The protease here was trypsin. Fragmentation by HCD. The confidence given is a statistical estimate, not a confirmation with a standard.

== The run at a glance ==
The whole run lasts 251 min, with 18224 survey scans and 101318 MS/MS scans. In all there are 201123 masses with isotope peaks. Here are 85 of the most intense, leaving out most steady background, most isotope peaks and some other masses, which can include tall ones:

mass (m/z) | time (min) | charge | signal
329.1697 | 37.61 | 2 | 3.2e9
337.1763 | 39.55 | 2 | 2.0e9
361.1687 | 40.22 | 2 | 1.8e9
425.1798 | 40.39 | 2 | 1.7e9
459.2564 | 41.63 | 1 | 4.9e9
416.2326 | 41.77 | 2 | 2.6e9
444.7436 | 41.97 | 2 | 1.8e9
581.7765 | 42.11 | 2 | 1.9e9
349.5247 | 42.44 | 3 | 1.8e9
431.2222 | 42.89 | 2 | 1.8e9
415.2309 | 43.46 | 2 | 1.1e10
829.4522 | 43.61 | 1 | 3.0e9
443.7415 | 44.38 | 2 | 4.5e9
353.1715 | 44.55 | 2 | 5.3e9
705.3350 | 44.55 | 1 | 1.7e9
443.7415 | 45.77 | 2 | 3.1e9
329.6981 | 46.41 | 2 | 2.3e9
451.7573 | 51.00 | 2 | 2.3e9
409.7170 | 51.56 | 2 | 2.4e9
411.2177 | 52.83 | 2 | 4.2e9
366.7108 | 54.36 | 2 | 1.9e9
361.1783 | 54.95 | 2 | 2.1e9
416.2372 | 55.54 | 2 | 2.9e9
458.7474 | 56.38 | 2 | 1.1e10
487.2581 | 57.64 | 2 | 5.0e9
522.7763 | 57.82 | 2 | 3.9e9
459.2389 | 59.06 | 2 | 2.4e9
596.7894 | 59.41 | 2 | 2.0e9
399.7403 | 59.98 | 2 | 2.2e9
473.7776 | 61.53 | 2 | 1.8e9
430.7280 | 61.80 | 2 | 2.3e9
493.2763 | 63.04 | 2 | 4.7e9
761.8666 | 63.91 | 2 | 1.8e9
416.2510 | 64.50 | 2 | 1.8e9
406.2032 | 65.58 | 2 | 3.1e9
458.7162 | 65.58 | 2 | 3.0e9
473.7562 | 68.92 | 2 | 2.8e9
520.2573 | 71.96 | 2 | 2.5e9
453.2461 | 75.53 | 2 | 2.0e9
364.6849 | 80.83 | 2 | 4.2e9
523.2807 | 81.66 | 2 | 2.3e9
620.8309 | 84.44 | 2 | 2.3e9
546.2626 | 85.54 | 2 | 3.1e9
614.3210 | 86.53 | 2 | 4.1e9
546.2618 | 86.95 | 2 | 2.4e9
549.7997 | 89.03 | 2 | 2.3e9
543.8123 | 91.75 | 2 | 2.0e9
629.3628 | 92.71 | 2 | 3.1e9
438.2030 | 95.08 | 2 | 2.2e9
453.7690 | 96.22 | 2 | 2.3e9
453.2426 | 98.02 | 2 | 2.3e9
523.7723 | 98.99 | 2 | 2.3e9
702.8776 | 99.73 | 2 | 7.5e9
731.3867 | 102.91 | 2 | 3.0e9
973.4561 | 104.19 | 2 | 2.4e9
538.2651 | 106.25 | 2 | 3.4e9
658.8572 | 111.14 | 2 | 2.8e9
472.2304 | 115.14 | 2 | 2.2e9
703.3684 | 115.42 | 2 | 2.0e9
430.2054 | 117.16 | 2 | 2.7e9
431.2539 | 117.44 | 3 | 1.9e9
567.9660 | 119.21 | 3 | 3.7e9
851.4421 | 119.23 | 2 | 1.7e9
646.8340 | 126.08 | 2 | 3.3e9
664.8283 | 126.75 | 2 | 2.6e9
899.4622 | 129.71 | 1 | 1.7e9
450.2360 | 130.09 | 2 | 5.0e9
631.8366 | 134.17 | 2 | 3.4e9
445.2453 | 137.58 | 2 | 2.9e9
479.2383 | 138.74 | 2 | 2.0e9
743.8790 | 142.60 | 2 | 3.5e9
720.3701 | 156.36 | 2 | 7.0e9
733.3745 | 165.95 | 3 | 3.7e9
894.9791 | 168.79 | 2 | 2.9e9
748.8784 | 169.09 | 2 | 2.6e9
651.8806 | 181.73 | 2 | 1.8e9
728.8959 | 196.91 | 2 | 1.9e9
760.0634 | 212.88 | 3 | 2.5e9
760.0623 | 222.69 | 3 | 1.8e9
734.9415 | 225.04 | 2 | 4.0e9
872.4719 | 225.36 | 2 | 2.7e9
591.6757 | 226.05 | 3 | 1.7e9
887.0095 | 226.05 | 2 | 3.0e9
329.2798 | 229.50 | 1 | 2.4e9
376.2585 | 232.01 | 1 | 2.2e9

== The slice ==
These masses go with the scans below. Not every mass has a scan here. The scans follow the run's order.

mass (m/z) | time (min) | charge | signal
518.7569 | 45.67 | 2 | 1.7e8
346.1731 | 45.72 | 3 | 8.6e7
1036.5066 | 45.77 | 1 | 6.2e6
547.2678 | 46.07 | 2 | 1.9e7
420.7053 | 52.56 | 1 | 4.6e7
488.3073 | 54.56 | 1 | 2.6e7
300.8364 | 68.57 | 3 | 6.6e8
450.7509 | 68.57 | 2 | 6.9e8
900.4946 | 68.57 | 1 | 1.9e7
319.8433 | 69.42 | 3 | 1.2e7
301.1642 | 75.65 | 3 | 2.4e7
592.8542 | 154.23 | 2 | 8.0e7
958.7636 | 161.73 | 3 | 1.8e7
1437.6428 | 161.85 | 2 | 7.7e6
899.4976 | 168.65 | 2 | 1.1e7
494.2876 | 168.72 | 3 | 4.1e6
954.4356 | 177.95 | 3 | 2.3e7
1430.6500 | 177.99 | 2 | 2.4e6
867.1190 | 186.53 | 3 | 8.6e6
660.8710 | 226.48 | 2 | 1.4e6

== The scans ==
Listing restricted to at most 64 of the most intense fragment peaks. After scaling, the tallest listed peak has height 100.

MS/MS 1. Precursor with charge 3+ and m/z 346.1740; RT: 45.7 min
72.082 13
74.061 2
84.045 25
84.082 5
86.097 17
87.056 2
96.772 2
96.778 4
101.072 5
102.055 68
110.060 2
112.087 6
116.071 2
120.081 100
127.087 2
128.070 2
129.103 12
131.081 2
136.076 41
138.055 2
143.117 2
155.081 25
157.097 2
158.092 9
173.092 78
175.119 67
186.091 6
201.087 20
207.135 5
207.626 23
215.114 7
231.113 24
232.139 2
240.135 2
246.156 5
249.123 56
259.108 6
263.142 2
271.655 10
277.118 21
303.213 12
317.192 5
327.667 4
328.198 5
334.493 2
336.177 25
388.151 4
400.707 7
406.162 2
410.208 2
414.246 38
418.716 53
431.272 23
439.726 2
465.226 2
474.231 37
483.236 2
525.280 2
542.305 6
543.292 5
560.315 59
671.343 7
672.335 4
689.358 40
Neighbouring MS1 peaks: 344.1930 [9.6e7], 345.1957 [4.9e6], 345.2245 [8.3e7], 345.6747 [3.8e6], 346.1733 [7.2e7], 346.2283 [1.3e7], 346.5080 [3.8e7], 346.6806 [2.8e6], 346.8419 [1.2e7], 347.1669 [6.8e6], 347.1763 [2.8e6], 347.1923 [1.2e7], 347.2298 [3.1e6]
Sequence: AEFEEQKR (confidence 99%)
Peaks accounted for: imm(E-H2O) at 84.045, imm(K-NH3) at 84.082, imm(Q) at 101.072, imm(E) at 102.055, imm(R-NH3) at 112.087, imm(F) at 120.081, y1-NH3 at 158.092, a2 at 173.092, y1 at 175.119, b2 at 201.087, y3-NH3++ at 207.626, internal EF-CO at 249.123, internal EF-H2O at 259.108, y4-H2O++ at 271.655, internal EF at 277.118, y2 at 303.213, y5-H2O++ at 336.177, internal EFE-H2O at 388.151, internal EFE at 406.162, y6-NH3++ at 410.208, y3-NH3 at 414.246, y6++ at 418.716, y3 at 431.272, y7-H2O++ at 474.231, y7++ at 483.236, y4-H2O at 542.305, y4-NH3 at 543.292, y4 at 560.315, y5-H2O at 671.343, y5-NH3 at 672.335, y5 at 689.358

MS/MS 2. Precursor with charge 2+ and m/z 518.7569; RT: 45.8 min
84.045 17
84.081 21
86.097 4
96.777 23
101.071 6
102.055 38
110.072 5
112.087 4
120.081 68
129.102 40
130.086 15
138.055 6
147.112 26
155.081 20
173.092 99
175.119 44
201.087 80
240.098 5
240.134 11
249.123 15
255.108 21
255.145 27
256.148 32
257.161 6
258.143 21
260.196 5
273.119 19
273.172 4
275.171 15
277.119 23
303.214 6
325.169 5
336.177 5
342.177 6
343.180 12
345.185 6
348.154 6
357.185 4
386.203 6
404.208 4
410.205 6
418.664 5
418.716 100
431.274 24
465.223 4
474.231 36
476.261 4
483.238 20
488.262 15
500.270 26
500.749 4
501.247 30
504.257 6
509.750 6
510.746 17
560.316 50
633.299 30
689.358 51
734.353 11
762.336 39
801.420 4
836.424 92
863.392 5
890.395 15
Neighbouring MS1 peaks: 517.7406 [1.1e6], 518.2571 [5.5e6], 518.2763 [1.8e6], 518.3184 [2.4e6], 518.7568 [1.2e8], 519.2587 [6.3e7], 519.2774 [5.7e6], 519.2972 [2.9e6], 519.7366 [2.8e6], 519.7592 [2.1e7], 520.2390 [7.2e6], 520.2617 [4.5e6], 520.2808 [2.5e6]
The same neutral mass as scan 1, in a different charge state and at about the same time. Shared peaks include that scan's b2, y1, y2, y3, y4, y5, y6++ and y7++.
Sequence: AEFEEQKR (confidence 95%)
Peaks accounted for: imm(E-H2O) at 84.045, imm(K-NH3) at 84.081, imm(Q) at 101.071, imm(E) at 102.055, imm(R-NH3) at 112.087, imm(F) at 120.081, a2 at 173.092, y1 at 175.119, b2 at 201.087, internal EF-CO at 249.123, internal QK at 257.161, internal EF at 277.119, y2 at 303.214, y5-H2O++ at 336.177, y5++ at 345.185, b3 at 348.154, internal EQK at 386.203, y6-NH3++ at 410.205, y6++ at 418.716, y3 at 431.274, y7-H2O++ at 474.231, y7++ at 483.238, parent-H2O++ at 509.750, y4 at 560.316, y5 at 689.358, y6 at 836.424

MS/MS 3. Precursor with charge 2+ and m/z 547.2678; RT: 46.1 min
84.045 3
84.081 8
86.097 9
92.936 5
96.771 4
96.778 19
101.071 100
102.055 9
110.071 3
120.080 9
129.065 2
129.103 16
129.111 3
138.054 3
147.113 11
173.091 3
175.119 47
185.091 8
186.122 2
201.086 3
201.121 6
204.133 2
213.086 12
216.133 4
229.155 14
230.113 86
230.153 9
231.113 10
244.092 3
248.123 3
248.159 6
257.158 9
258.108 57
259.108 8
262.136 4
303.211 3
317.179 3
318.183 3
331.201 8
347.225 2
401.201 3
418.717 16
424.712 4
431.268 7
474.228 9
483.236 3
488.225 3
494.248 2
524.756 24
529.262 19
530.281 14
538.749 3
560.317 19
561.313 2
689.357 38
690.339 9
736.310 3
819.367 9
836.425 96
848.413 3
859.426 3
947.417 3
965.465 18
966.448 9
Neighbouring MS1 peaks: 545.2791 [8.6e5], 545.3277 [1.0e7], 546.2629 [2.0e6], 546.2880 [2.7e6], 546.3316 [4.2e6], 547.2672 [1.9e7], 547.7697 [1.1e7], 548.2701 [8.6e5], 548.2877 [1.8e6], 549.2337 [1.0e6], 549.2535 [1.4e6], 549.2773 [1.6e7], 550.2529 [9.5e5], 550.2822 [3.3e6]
Against scan 1, the neutral mass is about 57.02 Da heavier. Recurring here: scan 1's y1, y2, y3, y4, y5, y6++ and y7++. Shifted by that mass: that scan's b2 to 258.108.
Sequence: [Carbamidomethyl]-AEFEEQKR (confidence 85%)
Peaks accounted for: imm(E-H2O) at 84.045, imm(K-NH3) at 84.081, a1 at 101.071, imm(E) at 102.055, imm(F) at 120.080, b1 at 129.065, y1 at 175.119, a2 at 230.113, b2 at 258.108, y2 at 303.211, y6++ at 418.717, y3 at 431.268, y7-H2O++ at 474.228, y7++ at 483.236, parent-NH3++ at 538.749, y4 at 560.317, y5 at 689.357, y6 at 836.425, y7 at 965.465

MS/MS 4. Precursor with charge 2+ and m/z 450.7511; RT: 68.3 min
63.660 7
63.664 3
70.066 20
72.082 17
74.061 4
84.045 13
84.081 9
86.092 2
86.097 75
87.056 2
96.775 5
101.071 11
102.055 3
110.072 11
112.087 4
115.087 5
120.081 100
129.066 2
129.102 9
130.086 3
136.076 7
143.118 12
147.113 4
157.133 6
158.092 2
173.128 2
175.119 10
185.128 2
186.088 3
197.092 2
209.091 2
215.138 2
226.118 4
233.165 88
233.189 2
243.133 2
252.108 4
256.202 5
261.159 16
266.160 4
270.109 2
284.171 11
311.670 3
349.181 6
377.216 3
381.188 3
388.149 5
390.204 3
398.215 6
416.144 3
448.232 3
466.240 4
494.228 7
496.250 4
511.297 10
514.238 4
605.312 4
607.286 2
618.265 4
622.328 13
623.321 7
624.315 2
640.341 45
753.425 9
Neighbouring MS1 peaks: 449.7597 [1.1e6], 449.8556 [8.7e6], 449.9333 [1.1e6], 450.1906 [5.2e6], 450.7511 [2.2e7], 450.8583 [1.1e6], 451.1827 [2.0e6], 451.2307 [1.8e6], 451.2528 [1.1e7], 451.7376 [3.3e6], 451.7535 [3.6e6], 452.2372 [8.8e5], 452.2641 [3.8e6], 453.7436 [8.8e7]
Sequence: FIELNHK (confidence 99%)
Peaks accounted for: imm(E-H2O) at 84.045, imm(K-NH3) at 84.081, imm(L/I) at 86.097, imm(N) at 87.056, imm(E) at 102.055, imm(H) at 110.072, imm(F) at 120.081, y1-H2O at 129.102, y1-NH3 at 130.086, y1 at 147.113, internal IE-CO at 215.138, a2 at 233.165, internal IE at 243.133, internal NH at 252.108, b2 at 261.159, y2-H2O at 266.160, y2 at 284.171, y5-H2O++ at 311.670, y6++ at 377.216, y3-NH3 at 381.188, b3 at 390.204, y3 at 398.215, y4 at 511.297, y5-H2O at 622.328, y5 at 640.341, y6 at 753.425

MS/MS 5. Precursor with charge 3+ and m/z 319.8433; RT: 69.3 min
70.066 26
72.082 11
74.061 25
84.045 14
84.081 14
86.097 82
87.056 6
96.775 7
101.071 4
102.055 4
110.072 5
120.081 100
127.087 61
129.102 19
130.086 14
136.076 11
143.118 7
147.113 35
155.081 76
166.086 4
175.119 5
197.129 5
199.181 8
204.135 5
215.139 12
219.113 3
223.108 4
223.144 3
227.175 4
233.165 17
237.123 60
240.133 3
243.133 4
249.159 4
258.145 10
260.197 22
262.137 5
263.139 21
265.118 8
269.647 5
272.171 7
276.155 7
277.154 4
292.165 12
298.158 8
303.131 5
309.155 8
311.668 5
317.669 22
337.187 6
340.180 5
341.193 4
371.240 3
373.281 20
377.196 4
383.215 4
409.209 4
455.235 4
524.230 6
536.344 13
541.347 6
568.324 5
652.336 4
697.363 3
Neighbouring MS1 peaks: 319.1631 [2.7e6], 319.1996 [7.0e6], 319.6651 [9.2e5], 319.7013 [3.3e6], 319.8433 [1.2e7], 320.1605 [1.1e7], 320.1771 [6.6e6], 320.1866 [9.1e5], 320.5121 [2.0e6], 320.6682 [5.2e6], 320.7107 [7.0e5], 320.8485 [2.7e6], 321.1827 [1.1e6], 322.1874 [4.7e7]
Against scan 4, this peptide measures about 57.02 Da heavier. Recurring here: scan 4's y1. Shifted by that mass: that scan's y2 to 341.193, y3 to 455.235, y4 to 568.324, y5 to 697.363.
Sequence: FIELNH[Carbamidomethyl]K (confidence 75%)
Peaks accounted for: y1++ at 74.061, imm(E-H2O) at 84.045, imm(K-NH3) at 84.081, imm(L/I) at 86.097, imm(N) at 87.056, imm(E) at 102.055, imm(H) at 110.072, imm(F) at 120.081, y1-H2O at 129.102, y1-NH3 at 130.086, y1 at 147.113, a2 at 233.165, y5-H2O++ at 340.180, y2 at 341.193, y3 at 455.235, y4 at 568.324, y5 at 697.363

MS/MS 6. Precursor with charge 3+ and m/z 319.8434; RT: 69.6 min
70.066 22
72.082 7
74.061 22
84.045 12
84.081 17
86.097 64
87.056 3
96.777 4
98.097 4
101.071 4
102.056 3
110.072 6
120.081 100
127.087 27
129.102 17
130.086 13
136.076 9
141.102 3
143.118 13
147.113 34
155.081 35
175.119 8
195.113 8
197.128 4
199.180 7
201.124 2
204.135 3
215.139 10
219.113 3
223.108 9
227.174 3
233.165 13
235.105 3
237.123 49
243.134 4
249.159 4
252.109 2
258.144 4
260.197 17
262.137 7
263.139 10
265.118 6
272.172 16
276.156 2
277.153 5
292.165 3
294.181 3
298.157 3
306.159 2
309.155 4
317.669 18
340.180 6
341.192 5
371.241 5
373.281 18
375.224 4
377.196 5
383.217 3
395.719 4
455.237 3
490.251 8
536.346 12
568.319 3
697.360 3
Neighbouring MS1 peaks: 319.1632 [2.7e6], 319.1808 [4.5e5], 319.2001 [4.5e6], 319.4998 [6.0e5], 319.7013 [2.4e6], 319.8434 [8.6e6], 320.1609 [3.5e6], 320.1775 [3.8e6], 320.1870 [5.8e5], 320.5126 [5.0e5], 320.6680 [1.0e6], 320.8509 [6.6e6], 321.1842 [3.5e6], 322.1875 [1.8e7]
Against scan 4, the neutral mass is about 57.02 Da heavier. The peaks in common include scan 4's y1. Moved by the same mass: that scan's y2 to 341.192, y3 to 455.237, y4 to 568.319, y5 to 697.360.
Sequence: FIELNH[Carbamidomethyl]K (confidence 90%)
Peaks accounted for: y1++ at 74.061, imm(E-H2O) at 84.045, imm(K-NH3) at 84.081, imm(L/I) at 86.097, imm(N) at 87.056, imm(E) at 102.056, imm(H) at 110.072, imm(F) at 120.081, y1-H2O at 129.102, y1-NH3 at 130.086, y1 at 147.113, a2 at 233.165, y5-H2O++ at 340.180, y2 at 341.192, y3 at 455.237, y4 at 568.319, y5 at 697.360

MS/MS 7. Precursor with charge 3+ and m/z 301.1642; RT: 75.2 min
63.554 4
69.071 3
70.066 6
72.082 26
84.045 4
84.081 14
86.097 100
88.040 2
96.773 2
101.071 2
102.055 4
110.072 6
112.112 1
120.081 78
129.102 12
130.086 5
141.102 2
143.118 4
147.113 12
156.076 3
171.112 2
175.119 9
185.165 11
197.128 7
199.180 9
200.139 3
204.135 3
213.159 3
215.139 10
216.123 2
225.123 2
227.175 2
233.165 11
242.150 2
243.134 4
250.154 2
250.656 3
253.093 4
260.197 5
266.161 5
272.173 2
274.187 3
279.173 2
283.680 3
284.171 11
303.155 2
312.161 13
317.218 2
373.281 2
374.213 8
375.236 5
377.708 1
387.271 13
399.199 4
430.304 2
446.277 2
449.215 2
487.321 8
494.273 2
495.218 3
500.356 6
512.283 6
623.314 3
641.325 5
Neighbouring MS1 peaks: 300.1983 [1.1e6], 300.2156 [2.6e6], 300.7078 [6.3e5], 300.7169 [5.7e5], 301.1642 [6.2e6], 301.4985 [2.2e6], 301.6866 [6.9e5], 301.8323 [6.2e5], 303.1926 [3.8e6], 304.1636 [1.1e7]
Relative to scan 4, this peptide measures about 0.98 Da heavier. The peaks in common include that scan's y1 and y2. Moved by the same mass, divided by the ion's charge: scan 4's y3 to 399.199, y4 to 512.283, y5 to 641.325, y6++ to 377.708.
Sequence: FIELN[Deamidated]HK (confidence 99%)
Peaks accounted for: imm(E-H2O) at 84.045, imm(K-NH3) at 84.081, imm(L/I) at 86.097, imm(E) at 102.055, imm(H) at 110.072, imm(F) at 120.081, y1-H2O at 129.102, y1-NH3 at 130.086, y1 at 147.113, internal IE-CO at 215.139, internal IE-H2O at 225.123, a2 at 233.165, internal IE at 243.134, internal N[Deamidated]H at 253.093, y2-H2O at 266.161, y2 at 284.171, y5-H2O++ at 312.161, y6++ at 377.708, y3 at 399.199, y4-H2O at 494.273, internal ELN[Deamidated]H at 495.218, y4 at 512.283, y5-H2O at 623.314, y5 at 641.325

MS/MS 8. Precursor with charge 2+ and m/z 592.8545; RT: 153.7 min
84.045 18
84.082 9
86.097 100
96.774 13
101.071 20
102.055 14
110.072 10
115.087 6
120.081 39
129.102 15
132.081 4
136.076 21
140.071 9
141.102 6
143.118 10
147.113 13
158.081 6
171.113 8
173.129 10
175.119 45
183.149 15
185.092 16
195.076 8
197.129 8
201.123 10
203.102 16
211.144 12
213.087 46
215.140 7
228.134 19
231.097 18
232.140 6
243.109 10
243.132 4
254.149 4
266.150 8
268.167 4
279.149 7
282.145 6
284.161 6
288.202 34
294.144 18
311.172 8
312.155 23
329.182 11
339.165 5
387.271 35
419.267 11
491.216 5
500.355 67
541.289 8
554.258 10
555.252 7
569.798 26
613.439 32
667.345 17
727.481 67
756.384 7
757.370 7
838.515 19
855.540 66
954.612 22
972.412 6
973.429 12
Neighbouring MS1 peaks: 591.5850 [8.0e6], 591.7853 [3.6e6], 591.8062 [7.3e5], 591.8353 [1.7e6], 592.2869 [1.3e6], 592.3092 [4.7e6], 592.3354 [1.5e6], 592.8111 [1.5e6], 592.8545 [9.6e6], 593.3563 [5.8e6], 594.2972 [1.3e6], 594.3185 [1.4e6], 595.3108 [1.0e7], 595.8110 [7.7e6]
Sequence: ETVQNILVLR (confidence 99%)
Peaks accounted for: imm(E-H2O) at 84.045, imm(L/I) at 86.097, imm(Q) at 101.071, a1 at 102.055, internal TV-CO at 173.129, y1 at 175.119, internal TV at 201.123, a2 at 203.102, b2-H2O at 213.087, internal VQ at 228.134, b2 at 231.097, internal QN at 243.109, y2 at 288.202, internal TVQ-H2O at 311.172, b3-H2O at 312.155, internal TVQ at 329.182, y3 at 387.271, y4 at 500.355, b5-H2O at 554.258, y5 at 613.439, b6-H2O at 667.345, y6 at 727.481, y7-NH3 at 838.515, y7 at 855.540, y8 at 954.612

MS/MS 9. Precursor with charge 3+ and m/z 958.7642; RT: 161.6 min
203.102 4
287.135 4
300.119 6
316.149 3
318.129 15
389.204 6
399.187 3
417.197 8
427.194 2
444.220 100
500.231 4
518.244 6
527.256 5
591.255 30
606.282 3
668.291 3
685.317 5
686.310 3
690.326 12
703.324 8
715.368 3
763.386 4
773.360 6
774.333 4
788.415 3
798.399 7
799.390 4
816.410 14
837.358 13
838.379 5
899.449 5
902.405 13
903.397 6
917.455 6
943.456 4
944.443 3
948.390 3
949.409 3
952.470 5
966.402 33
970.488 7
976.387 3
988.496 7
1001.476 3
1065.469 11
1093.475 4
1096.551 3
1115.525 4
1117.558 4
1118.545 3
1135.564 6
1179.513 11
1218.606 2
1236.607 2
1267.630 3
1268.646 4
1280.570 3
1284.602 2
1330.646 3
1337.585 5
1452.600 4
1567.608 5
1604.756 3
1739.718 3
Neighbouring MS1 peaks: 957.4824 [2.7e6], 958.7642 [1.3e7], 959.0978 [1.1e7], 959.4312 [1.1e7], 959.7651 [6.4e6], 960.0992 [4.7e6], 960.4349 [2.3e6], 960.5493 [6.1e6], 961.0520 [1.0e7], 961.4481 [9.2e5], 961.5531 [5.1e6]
Sequence: TTDVTGQITAFTADDGTNVEM[Oxidation]VM[Oxidation]PGDR (confidence 99%)
Peaks accounted for: b2 at 203.102, internal TGQ at 287.135, b3-H2O at 300.119, internal TDV at 316.149, b3 at 318.129, a4 at 389.204, b4-H2O at 399.187, b4 at 417.197, y4-NH3 at 427.194, y4 at 444.220, b5-H2O at 500.231, b5 at 518.244, y5-CH4SO at 527.256, y5 at 591.255, b7-H2O at 685.317, y6 at 690.326, b7 at 703.324, y7-CH4SO at 773.360, a8 at 788.415, b8-H2O at 798.399, b8-NH3 at 799.390, b8 at 816.410, y7 at 837.358, b9-H2O at 899.449, y8-CH4SO at 902.405, b9 at 917.455, y8-H2O at 948.390, y8 at 966.402, b10-H2O at 970.488, b10 at 988.496, y9-CH4SO at 1001.476, y9 at 1065.469, b11-H2O at 1117.558, b11-NH3 at 1118.545, b11 at 1135.564, y10 at 1179.513, b12-H2O at 1218.606, b12 at 1236.607, y11 at 1280.570, y12 at 1337.585, y13 at 1452.600, y16 at 1739.718

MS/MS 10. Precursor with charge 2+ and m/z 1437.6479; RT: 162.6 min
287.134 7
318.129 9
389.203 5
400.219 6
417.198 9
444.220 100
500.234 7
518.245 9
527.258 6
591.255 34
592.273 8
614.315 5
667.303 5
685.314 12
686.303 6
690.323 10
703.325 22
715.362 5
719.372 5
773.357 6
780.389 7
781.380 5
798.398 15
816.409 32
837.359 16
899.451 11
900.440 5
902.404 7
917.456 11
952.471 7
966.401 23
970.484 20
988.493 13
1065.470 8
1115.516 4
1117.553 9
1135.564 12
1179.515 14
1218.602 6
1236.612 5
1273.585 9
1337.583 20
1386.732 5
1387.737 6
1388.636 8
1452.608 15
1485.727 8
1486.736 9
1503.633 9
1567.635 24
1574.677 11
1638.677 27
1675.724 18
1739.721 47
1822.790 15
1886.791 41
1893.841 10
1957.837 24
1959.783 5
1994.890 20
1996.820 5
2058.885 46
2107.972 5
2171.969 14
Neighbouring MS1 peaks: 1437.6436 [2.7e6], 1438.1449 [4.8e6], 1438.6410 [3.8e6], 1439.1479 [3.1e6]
Same neutral mass as scan 9, in a different charge state. The peaks in common include scan 9's y6, y7, y8, y9, y10, y12, y13 and y16.
Sequence: TTDVTGQITAFTADDGTNVEM[Oxidation]VM[Oxidation]PGDR (confidence 99%)
Peaks accounted for: internal TGQ at 287.134, b3 at 318.129, a4 at 389.203, internal TGQI at 400.219, b4 at 417.198, y4 at 444.220, b5-H2O at 500.234, b5 at 518.245, y5-CH4SO at 527.258, y5 at 591.255, b7-H2O at 685.314, b7-NH3 at 686.303, y6 at 690.323, b7 at 703.325, y7-CH4SO at 773.357, b8-H2O at 798.398, b8 at 816.409, y7 at 837.359, b9-H2O at 899.451, y8-CH4SO at 902.404, b9 at 917.456, y8 at 966.401, b10-H2O at 970.484, b10 at 988.493, y9 at 1065.470, y10-CH4SO at 1115.516, b11-H2O at 1117.553, b11 at 1135.564, y10 at 1179.515, b12-H2O at 1218.602, b12 at 1236.612, y12-CH4SO at 1273.585, y12 at 1337.583, y13 at 1452.608, y14-CH4SO at 1503.633, y14 at 1567.635, y15-CH4SO at 1574.677, y15 at 1638.677, y16-CH4SO at 1675.724, y16 at 1739.721, y17-CH4SO at 1822.790, y17 at 1886.791, y18 at 1957.837, y19 at 2058.885, y20-CH4SO at 2107.972, y20 at 2171.969

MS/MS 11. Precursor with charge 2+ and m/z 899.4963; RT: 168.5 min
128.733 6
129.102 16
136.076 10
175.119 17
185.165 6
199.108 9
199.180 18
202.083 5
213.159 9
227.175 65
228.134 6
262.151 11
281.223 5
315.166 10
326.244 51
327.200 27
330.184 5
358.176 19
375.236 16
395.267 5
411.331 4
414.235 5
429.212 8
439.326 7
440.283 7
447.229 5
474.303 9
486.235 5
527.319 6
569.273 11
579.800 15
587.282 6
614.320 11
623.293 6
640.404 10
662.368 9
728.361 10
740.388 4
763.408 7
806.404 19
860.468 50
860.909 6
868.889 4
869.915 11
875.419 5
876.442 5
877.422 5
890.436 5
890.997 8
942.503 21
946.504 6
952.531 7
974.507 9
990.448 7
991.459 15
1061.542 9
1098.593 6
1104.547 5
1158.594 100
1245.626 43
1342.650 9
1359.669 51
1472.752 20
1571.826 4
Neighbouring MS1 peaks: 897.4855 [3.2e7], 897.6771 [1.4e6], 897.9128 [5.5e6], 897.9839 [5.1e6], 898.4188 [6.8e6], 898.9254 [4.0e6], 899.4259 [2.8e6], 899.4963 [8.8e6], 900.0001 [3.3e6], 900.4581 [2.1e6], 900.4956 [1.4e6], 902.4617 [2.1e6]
Sequence: LLVLNSPSNPTGMVLSR (confidence 99%)
Peaks accounted for: y1 at 175.119, internal LV-CO at 185.165, internal PT at 199.108, a2 at 199.180, internal NS at 202.083, internal LV at 213.159, b2 at 227.175, internal LN at 228.134, y2 at 262.151, internal LNS at 315.166, b3 at 326.244, internal VLN at 327.200, y3 at 375.236, a4 at 411.331, internal VLNS at 414.235, b4 at 439.326, internal LVLN at 440.283, y4 at 474.303, internal PTGMV at 486.235, y11++ at 579.800, b6 at 640.404, y6 at 662.368, y14-NH3++ at 728.361, y7 at 763.408, y8 at 860.468, y9 at 974.507, y10 at 1061.542, y11 at 1158.594, y12 at 1245.626, y13-NH3 at 1342.650, y13 at 1359.669, y14 at 1472.752, y15 at 1571.826

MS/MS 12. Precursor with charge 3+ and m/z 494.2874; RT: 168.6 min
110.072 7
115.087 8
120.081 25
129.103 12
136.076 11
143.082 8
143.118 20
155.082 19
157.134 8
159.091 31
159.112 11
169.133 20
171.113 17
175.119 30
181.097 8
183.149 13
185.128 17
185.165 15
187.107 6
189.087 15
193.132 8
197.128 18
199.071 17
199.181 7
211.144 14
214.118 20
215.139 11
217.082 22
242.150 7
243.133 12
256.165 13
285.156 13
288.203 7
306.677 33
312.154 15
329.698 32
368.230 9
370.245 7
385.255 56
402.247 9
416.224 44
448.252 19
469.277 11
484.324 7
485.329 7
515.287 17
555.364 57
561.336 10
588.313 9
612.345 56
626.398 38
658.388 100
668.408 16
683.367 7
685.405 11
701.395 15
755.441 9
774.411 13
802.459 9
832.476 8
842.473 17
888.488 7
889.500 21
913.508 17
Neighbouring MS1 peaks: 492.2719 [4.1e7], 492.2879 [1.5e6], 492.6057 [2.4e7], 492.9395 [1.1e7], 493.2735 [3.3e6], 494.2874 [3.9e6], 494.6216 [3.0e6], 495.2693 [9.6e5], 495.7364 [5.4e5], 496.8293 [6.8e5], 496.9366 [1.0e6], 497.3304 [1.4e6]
Sequence: GGVALAVASEAGLPIR (confidence 99%)
Peaks accounted for: y1 at 175.119, y3++ at 193.132, b3 at 214.118, internal AVA at 242.150, internal ALA at 256.165, b4 at 285.156, y2 at 288.203, y3-NH3 at 368.230, y3 at 385.255, y9-H2O++ at 448.252, b6 at 469.277, y5 at 555.364, y6 at 626.398, y7 at 755.441, y8 at 842.473, y9 at 913.508

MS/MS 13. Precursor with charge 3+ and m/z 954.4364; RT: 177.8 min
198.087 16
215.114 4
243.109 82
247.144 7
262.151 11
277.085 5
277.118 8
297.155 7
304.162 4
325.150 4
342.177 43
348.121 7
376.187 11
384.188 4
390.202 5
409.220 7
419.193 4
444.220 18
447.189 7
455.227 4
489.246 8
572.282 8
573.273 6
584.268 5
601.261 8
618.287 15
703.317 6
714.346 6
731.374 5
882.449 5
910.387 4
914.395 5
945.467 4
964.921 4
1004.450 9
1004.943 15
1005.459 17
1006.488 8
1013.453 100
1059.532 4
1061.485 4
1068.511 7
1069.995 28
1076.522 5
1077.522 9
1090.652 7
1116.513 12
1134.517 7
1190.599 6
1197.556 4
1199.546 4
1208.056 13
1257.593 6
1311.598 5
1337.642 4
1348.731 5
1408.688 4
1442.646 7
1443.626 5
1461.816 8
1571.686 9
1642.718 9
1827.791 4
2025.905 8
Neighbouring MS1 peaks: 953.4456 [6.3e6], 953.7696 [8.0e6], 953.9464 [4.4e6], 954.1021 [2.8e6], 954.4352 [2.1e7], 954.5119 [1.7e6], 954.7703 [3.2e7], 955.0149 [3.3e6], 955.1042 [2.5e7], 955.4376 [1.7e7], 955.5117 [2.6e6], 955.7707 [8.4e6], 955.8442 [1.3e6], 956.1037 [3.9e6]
Sequence: TTDVTGQITAFTADDGTNVEMVM[Oxidation]PGDR picked at isotope +3 (confidence 25%); TTDVTGQITAFTADDGTNVEM[Oxidation]VMPGDR picked at isotope +3 (confidence 20%)
Same sequence; the site is what is uncertain.
Peaks accounted for (top candidate): y4 at 444.220, b7 at 703.317, y12-CH4SO at 1257.593

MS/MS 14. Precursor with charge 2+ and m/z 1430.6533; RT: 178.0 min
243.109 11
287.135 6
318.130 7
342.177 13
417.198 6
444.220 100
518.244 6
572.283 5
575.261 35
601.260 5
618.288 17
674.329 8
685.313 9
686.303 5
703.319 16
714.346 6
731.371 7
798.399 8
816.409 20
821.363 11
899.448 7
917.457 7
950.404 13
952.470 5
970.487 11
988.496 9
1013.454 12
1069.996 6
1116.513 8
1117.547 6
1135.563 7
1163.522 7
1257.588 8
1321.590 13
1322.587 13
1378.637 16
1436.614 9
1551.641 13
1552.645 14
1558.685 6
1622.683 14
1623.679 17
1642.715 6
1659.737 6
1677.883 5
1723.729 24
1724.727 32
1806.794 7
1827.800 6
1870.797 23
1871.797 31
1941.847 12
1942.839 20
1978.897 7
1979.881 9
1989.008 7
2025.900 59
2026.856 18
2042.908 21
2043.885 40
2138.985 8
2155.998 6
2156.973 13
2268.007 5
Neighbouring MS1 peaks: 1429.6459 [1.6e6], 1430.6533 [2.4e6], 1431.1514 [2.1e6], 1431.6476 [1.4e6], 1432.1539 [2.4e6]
Sequence: TTDVTGQITAFTADDGTNVEM[Oxidation]VMPGDR picked at isotope +2 (confidence 99%)
Peaks accounted for: internal TGQ at 287.135, b3 at 318.130, b4 at 417.198, y4 at 444.220, b5 at 518.244, b6 at 575.261, y6 at 674.329, b7-H2O at 685.313, b7-NH3 at 686.303, b7 at 703.319, b8-H2O at 798.399, b8 at 816.409, y7 at 821.363, b9-H2O at 899.448, b9 at 917.457, y8 at 950.404, b10-H2O at 970.487, b10 at 988.496, b11-H2O at 1117.547, b11 at 1135.563, y10 at 1163.522, y12-CH4SO at 1257.588, y12 at 1321.590, y12 M+1 at 1322.587, y13 at 1436.614, y14 at 1551.641, y14 M+1 at 1552.645, y15-CH4SO at 1558.685, y15 at 1622.683, y15 M+1 at 1623.679, y16-CH4SO at 1659.737, y16 at 1723.729, y16 M+1 at 1724.727, y17-CH4SO at 1806.794, y17 at 1870.797, y17 M+1 at 1871.797, y18 at 1941.847, y18 M+1 at 1942.839

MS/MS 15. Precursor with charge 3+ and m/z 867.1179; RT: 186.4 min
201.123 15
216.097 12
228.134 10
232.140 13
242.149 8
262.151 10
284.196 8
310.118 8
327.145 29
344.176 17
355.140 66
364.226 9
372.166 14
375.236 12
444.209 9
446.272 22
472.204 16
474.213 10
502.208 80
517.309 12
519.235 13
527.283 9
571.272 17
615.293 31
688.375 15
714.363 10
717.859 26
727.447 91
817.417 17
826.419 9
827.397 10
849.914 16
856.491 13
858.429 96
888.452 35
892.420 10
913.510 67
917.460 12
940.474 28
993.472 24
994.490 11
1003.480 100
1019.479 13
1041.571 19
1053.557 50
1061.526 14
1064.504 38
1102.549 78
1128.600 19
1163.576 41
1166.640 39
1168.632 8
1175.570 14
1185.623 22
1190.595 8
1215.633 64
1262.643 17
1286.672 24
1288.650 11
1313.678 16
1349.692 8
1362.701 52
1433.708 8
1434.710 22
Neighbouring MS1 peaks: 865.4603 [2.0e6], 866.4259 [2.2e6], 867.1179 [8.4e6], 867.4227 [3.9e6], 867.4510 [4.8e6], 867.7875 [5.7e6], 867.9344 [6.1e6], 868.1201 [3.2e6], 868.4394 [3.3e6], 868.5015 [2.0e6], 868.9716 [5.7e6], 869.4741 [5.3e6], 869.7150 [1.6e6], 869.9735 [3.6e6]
Sequence: DLPDRETLLLM[Oxidation]TGSQGEPLAALSR (confidence 99%)
Peaks accounted for: a2 at 201.123, y2 at 262.151, y7++ at 364.226, y3 at 375.236, y4 at 446.272, y5 at 517.309, b9++ at 527.283, y7 at 727.447, b7 at 827.397, y8 at 856.491, y9 at 913.510, b8 at 940.474, y10 at 1041.571, b9 at 1053.557, y11 at 1128.600, b10 at 1166.640, y12 at 1185.623, y13 at 1286.672, b11 at 1313.678, y14 at 1433.708

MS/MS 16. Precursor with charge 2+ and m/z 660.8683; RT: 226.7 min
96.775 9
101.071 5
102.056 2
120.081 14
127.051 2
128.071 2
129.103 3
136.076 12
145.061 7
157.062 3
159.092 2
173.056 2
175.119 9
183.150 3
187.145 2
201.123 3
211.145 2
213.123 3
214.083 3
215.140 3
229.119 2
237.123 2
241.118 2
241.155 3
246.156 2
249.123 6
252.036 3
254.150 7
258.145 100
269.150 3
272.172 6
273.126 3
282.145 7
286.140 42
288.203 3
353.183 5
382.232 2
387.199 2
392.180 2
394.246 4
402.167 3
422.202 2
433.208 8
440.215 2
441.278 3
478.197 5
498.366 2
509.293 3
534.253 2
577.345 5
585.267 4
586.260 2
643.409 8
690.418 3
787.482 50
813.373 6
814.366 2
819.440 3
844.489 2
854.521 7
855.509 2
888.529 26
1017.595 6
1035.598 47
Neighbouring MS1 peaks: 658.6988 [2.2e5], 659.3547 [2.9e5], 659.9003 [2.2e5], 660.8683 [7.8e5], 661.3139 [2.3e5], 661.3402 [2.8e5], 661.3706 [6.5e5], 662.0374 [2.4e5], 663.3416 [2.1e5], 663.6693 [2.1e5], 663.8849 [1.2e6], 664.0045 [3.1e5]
Sequence: [Carbamidomethyl]-DLFTPIFAIAR (confidence 60%); D[Carbamidomethyl]LFTPIFAIAR (confidence 25%)
Same sequence; the site is what is uncertain.
Peaks accounted for (top candidate): imm(F) at 120.081, a1 at 145.061, b1 at 173.056, y1 at 175.119, internal PI-CO at 183.150, internal PI at 211.145, y2 at 246.156, internal FT at 249.123, a2 at 258.145, b2 at 286.140, y7++ at 394.246, b3 at 433.208, y9-H2O++ at 509.293, b4 at 534.253, y5 at 577.345, y7 at 787.482, y8 at 888.529, y9-H2O at 1017.595, y9 at 1035.598

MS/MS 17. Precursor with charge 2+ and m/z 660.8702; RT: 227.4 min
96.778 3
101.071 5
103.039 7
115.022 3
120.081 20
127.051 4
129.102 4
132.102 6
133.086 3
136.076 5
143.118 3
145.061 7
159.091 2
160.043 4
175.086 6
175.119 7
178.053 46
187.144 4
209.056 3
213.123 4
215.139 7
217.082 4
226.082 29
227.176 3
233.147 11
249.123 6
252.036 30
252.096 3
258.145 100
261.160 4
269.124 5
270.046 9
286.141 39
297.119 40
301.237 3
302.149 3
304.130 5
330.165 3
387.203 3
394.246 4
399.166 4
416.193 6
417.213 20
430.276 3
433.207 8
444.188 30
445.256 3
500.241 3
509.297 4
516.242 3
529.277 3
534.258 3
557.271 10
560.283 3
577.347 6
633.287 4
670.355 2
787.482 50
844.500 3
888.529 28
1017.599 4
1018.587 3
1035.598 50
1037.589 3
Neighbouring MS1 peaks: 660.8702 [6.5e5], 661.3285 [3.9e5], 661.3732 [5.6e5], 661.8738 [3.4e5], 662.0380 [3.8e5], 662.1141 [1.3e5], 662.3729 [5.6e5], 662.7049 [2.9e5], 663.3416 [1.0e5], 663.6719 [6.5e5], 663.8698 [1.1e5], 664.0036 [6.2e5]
Sequence: D[Carbamidomethyl]LFTPIFAIAR (confidence 30%); [Carbamidomethyl]-DLFTPIFAIAR (confidence 30%)
Same sequence; the site is what is uncertain.
Peaks accounted for (top candidate): imm(F) at 120.081, a1 at 145.061, y1 at 175.119, internal FT at 249.123, a2 at 258.145, internal LF at 261.160, b2 at 286.141, y7++ at 394.246, y4 at 430.276, b3 at 433.207, y9-H2O++ at 509.297, b4-H2O at 516.242, b4 at 534.258, y5 at 577.347, y7 at 787.482, y8 at 888.529, y9-H2O at 1017.599, y9 at 1035.598

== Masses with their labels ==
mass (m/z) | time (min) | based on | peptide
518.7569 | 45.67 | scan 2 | AEFEEQKR
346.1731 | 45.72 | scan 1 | AEFEEQKR
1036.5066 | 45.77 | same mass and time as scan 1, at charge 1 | AEFEEQKR
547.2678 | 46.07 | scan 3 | [Carbamidomethyl]-AEFEEQKR
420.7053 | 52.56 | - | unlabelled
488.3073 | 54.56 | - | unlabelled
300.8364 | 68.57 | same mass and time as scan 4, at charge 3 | FIELNHK
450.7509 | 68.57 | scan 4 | FIELNHK
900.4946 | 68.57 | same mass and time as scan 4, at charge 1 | FIELNHK
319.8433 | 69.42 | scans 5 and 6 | FIELNH[Carbamidomethyl]K
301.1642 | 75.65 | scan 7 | FIELN[Deamidated]HK
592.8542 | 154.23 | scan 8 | ETVQNILVLR
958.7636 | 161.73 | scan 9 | TTDVTGQITAFTADDGTNVEM[Oxidation]VM[Oxidation]PGDR
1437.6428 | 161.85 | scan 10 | TTDVTGQITAFTADDGTNVEM[Oxidation]VM[Oxidation]PGDR
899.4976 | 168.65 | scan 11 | LLVLNSPSNPTGMVLSR
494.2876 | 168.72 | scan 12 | GGVALAVASEAGLPIR
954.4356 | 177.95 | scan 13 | TTDVTGQITAFTADDGTNVEMVM[Oxidation]PGDR picked at isotope +3 (only a guess)
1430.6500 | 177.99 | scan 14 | TTDVTGQITAFTADDGTNVEM[Oxidation]VMPGDR picked at isotope +2
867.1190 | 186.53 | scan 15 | DLPDRETLLLM[Oxidation]TGSQGEPLAALSR
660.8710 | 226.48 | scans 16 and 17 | [Carbamidomethyl]-DLFTPIFAIAR (site uncertain)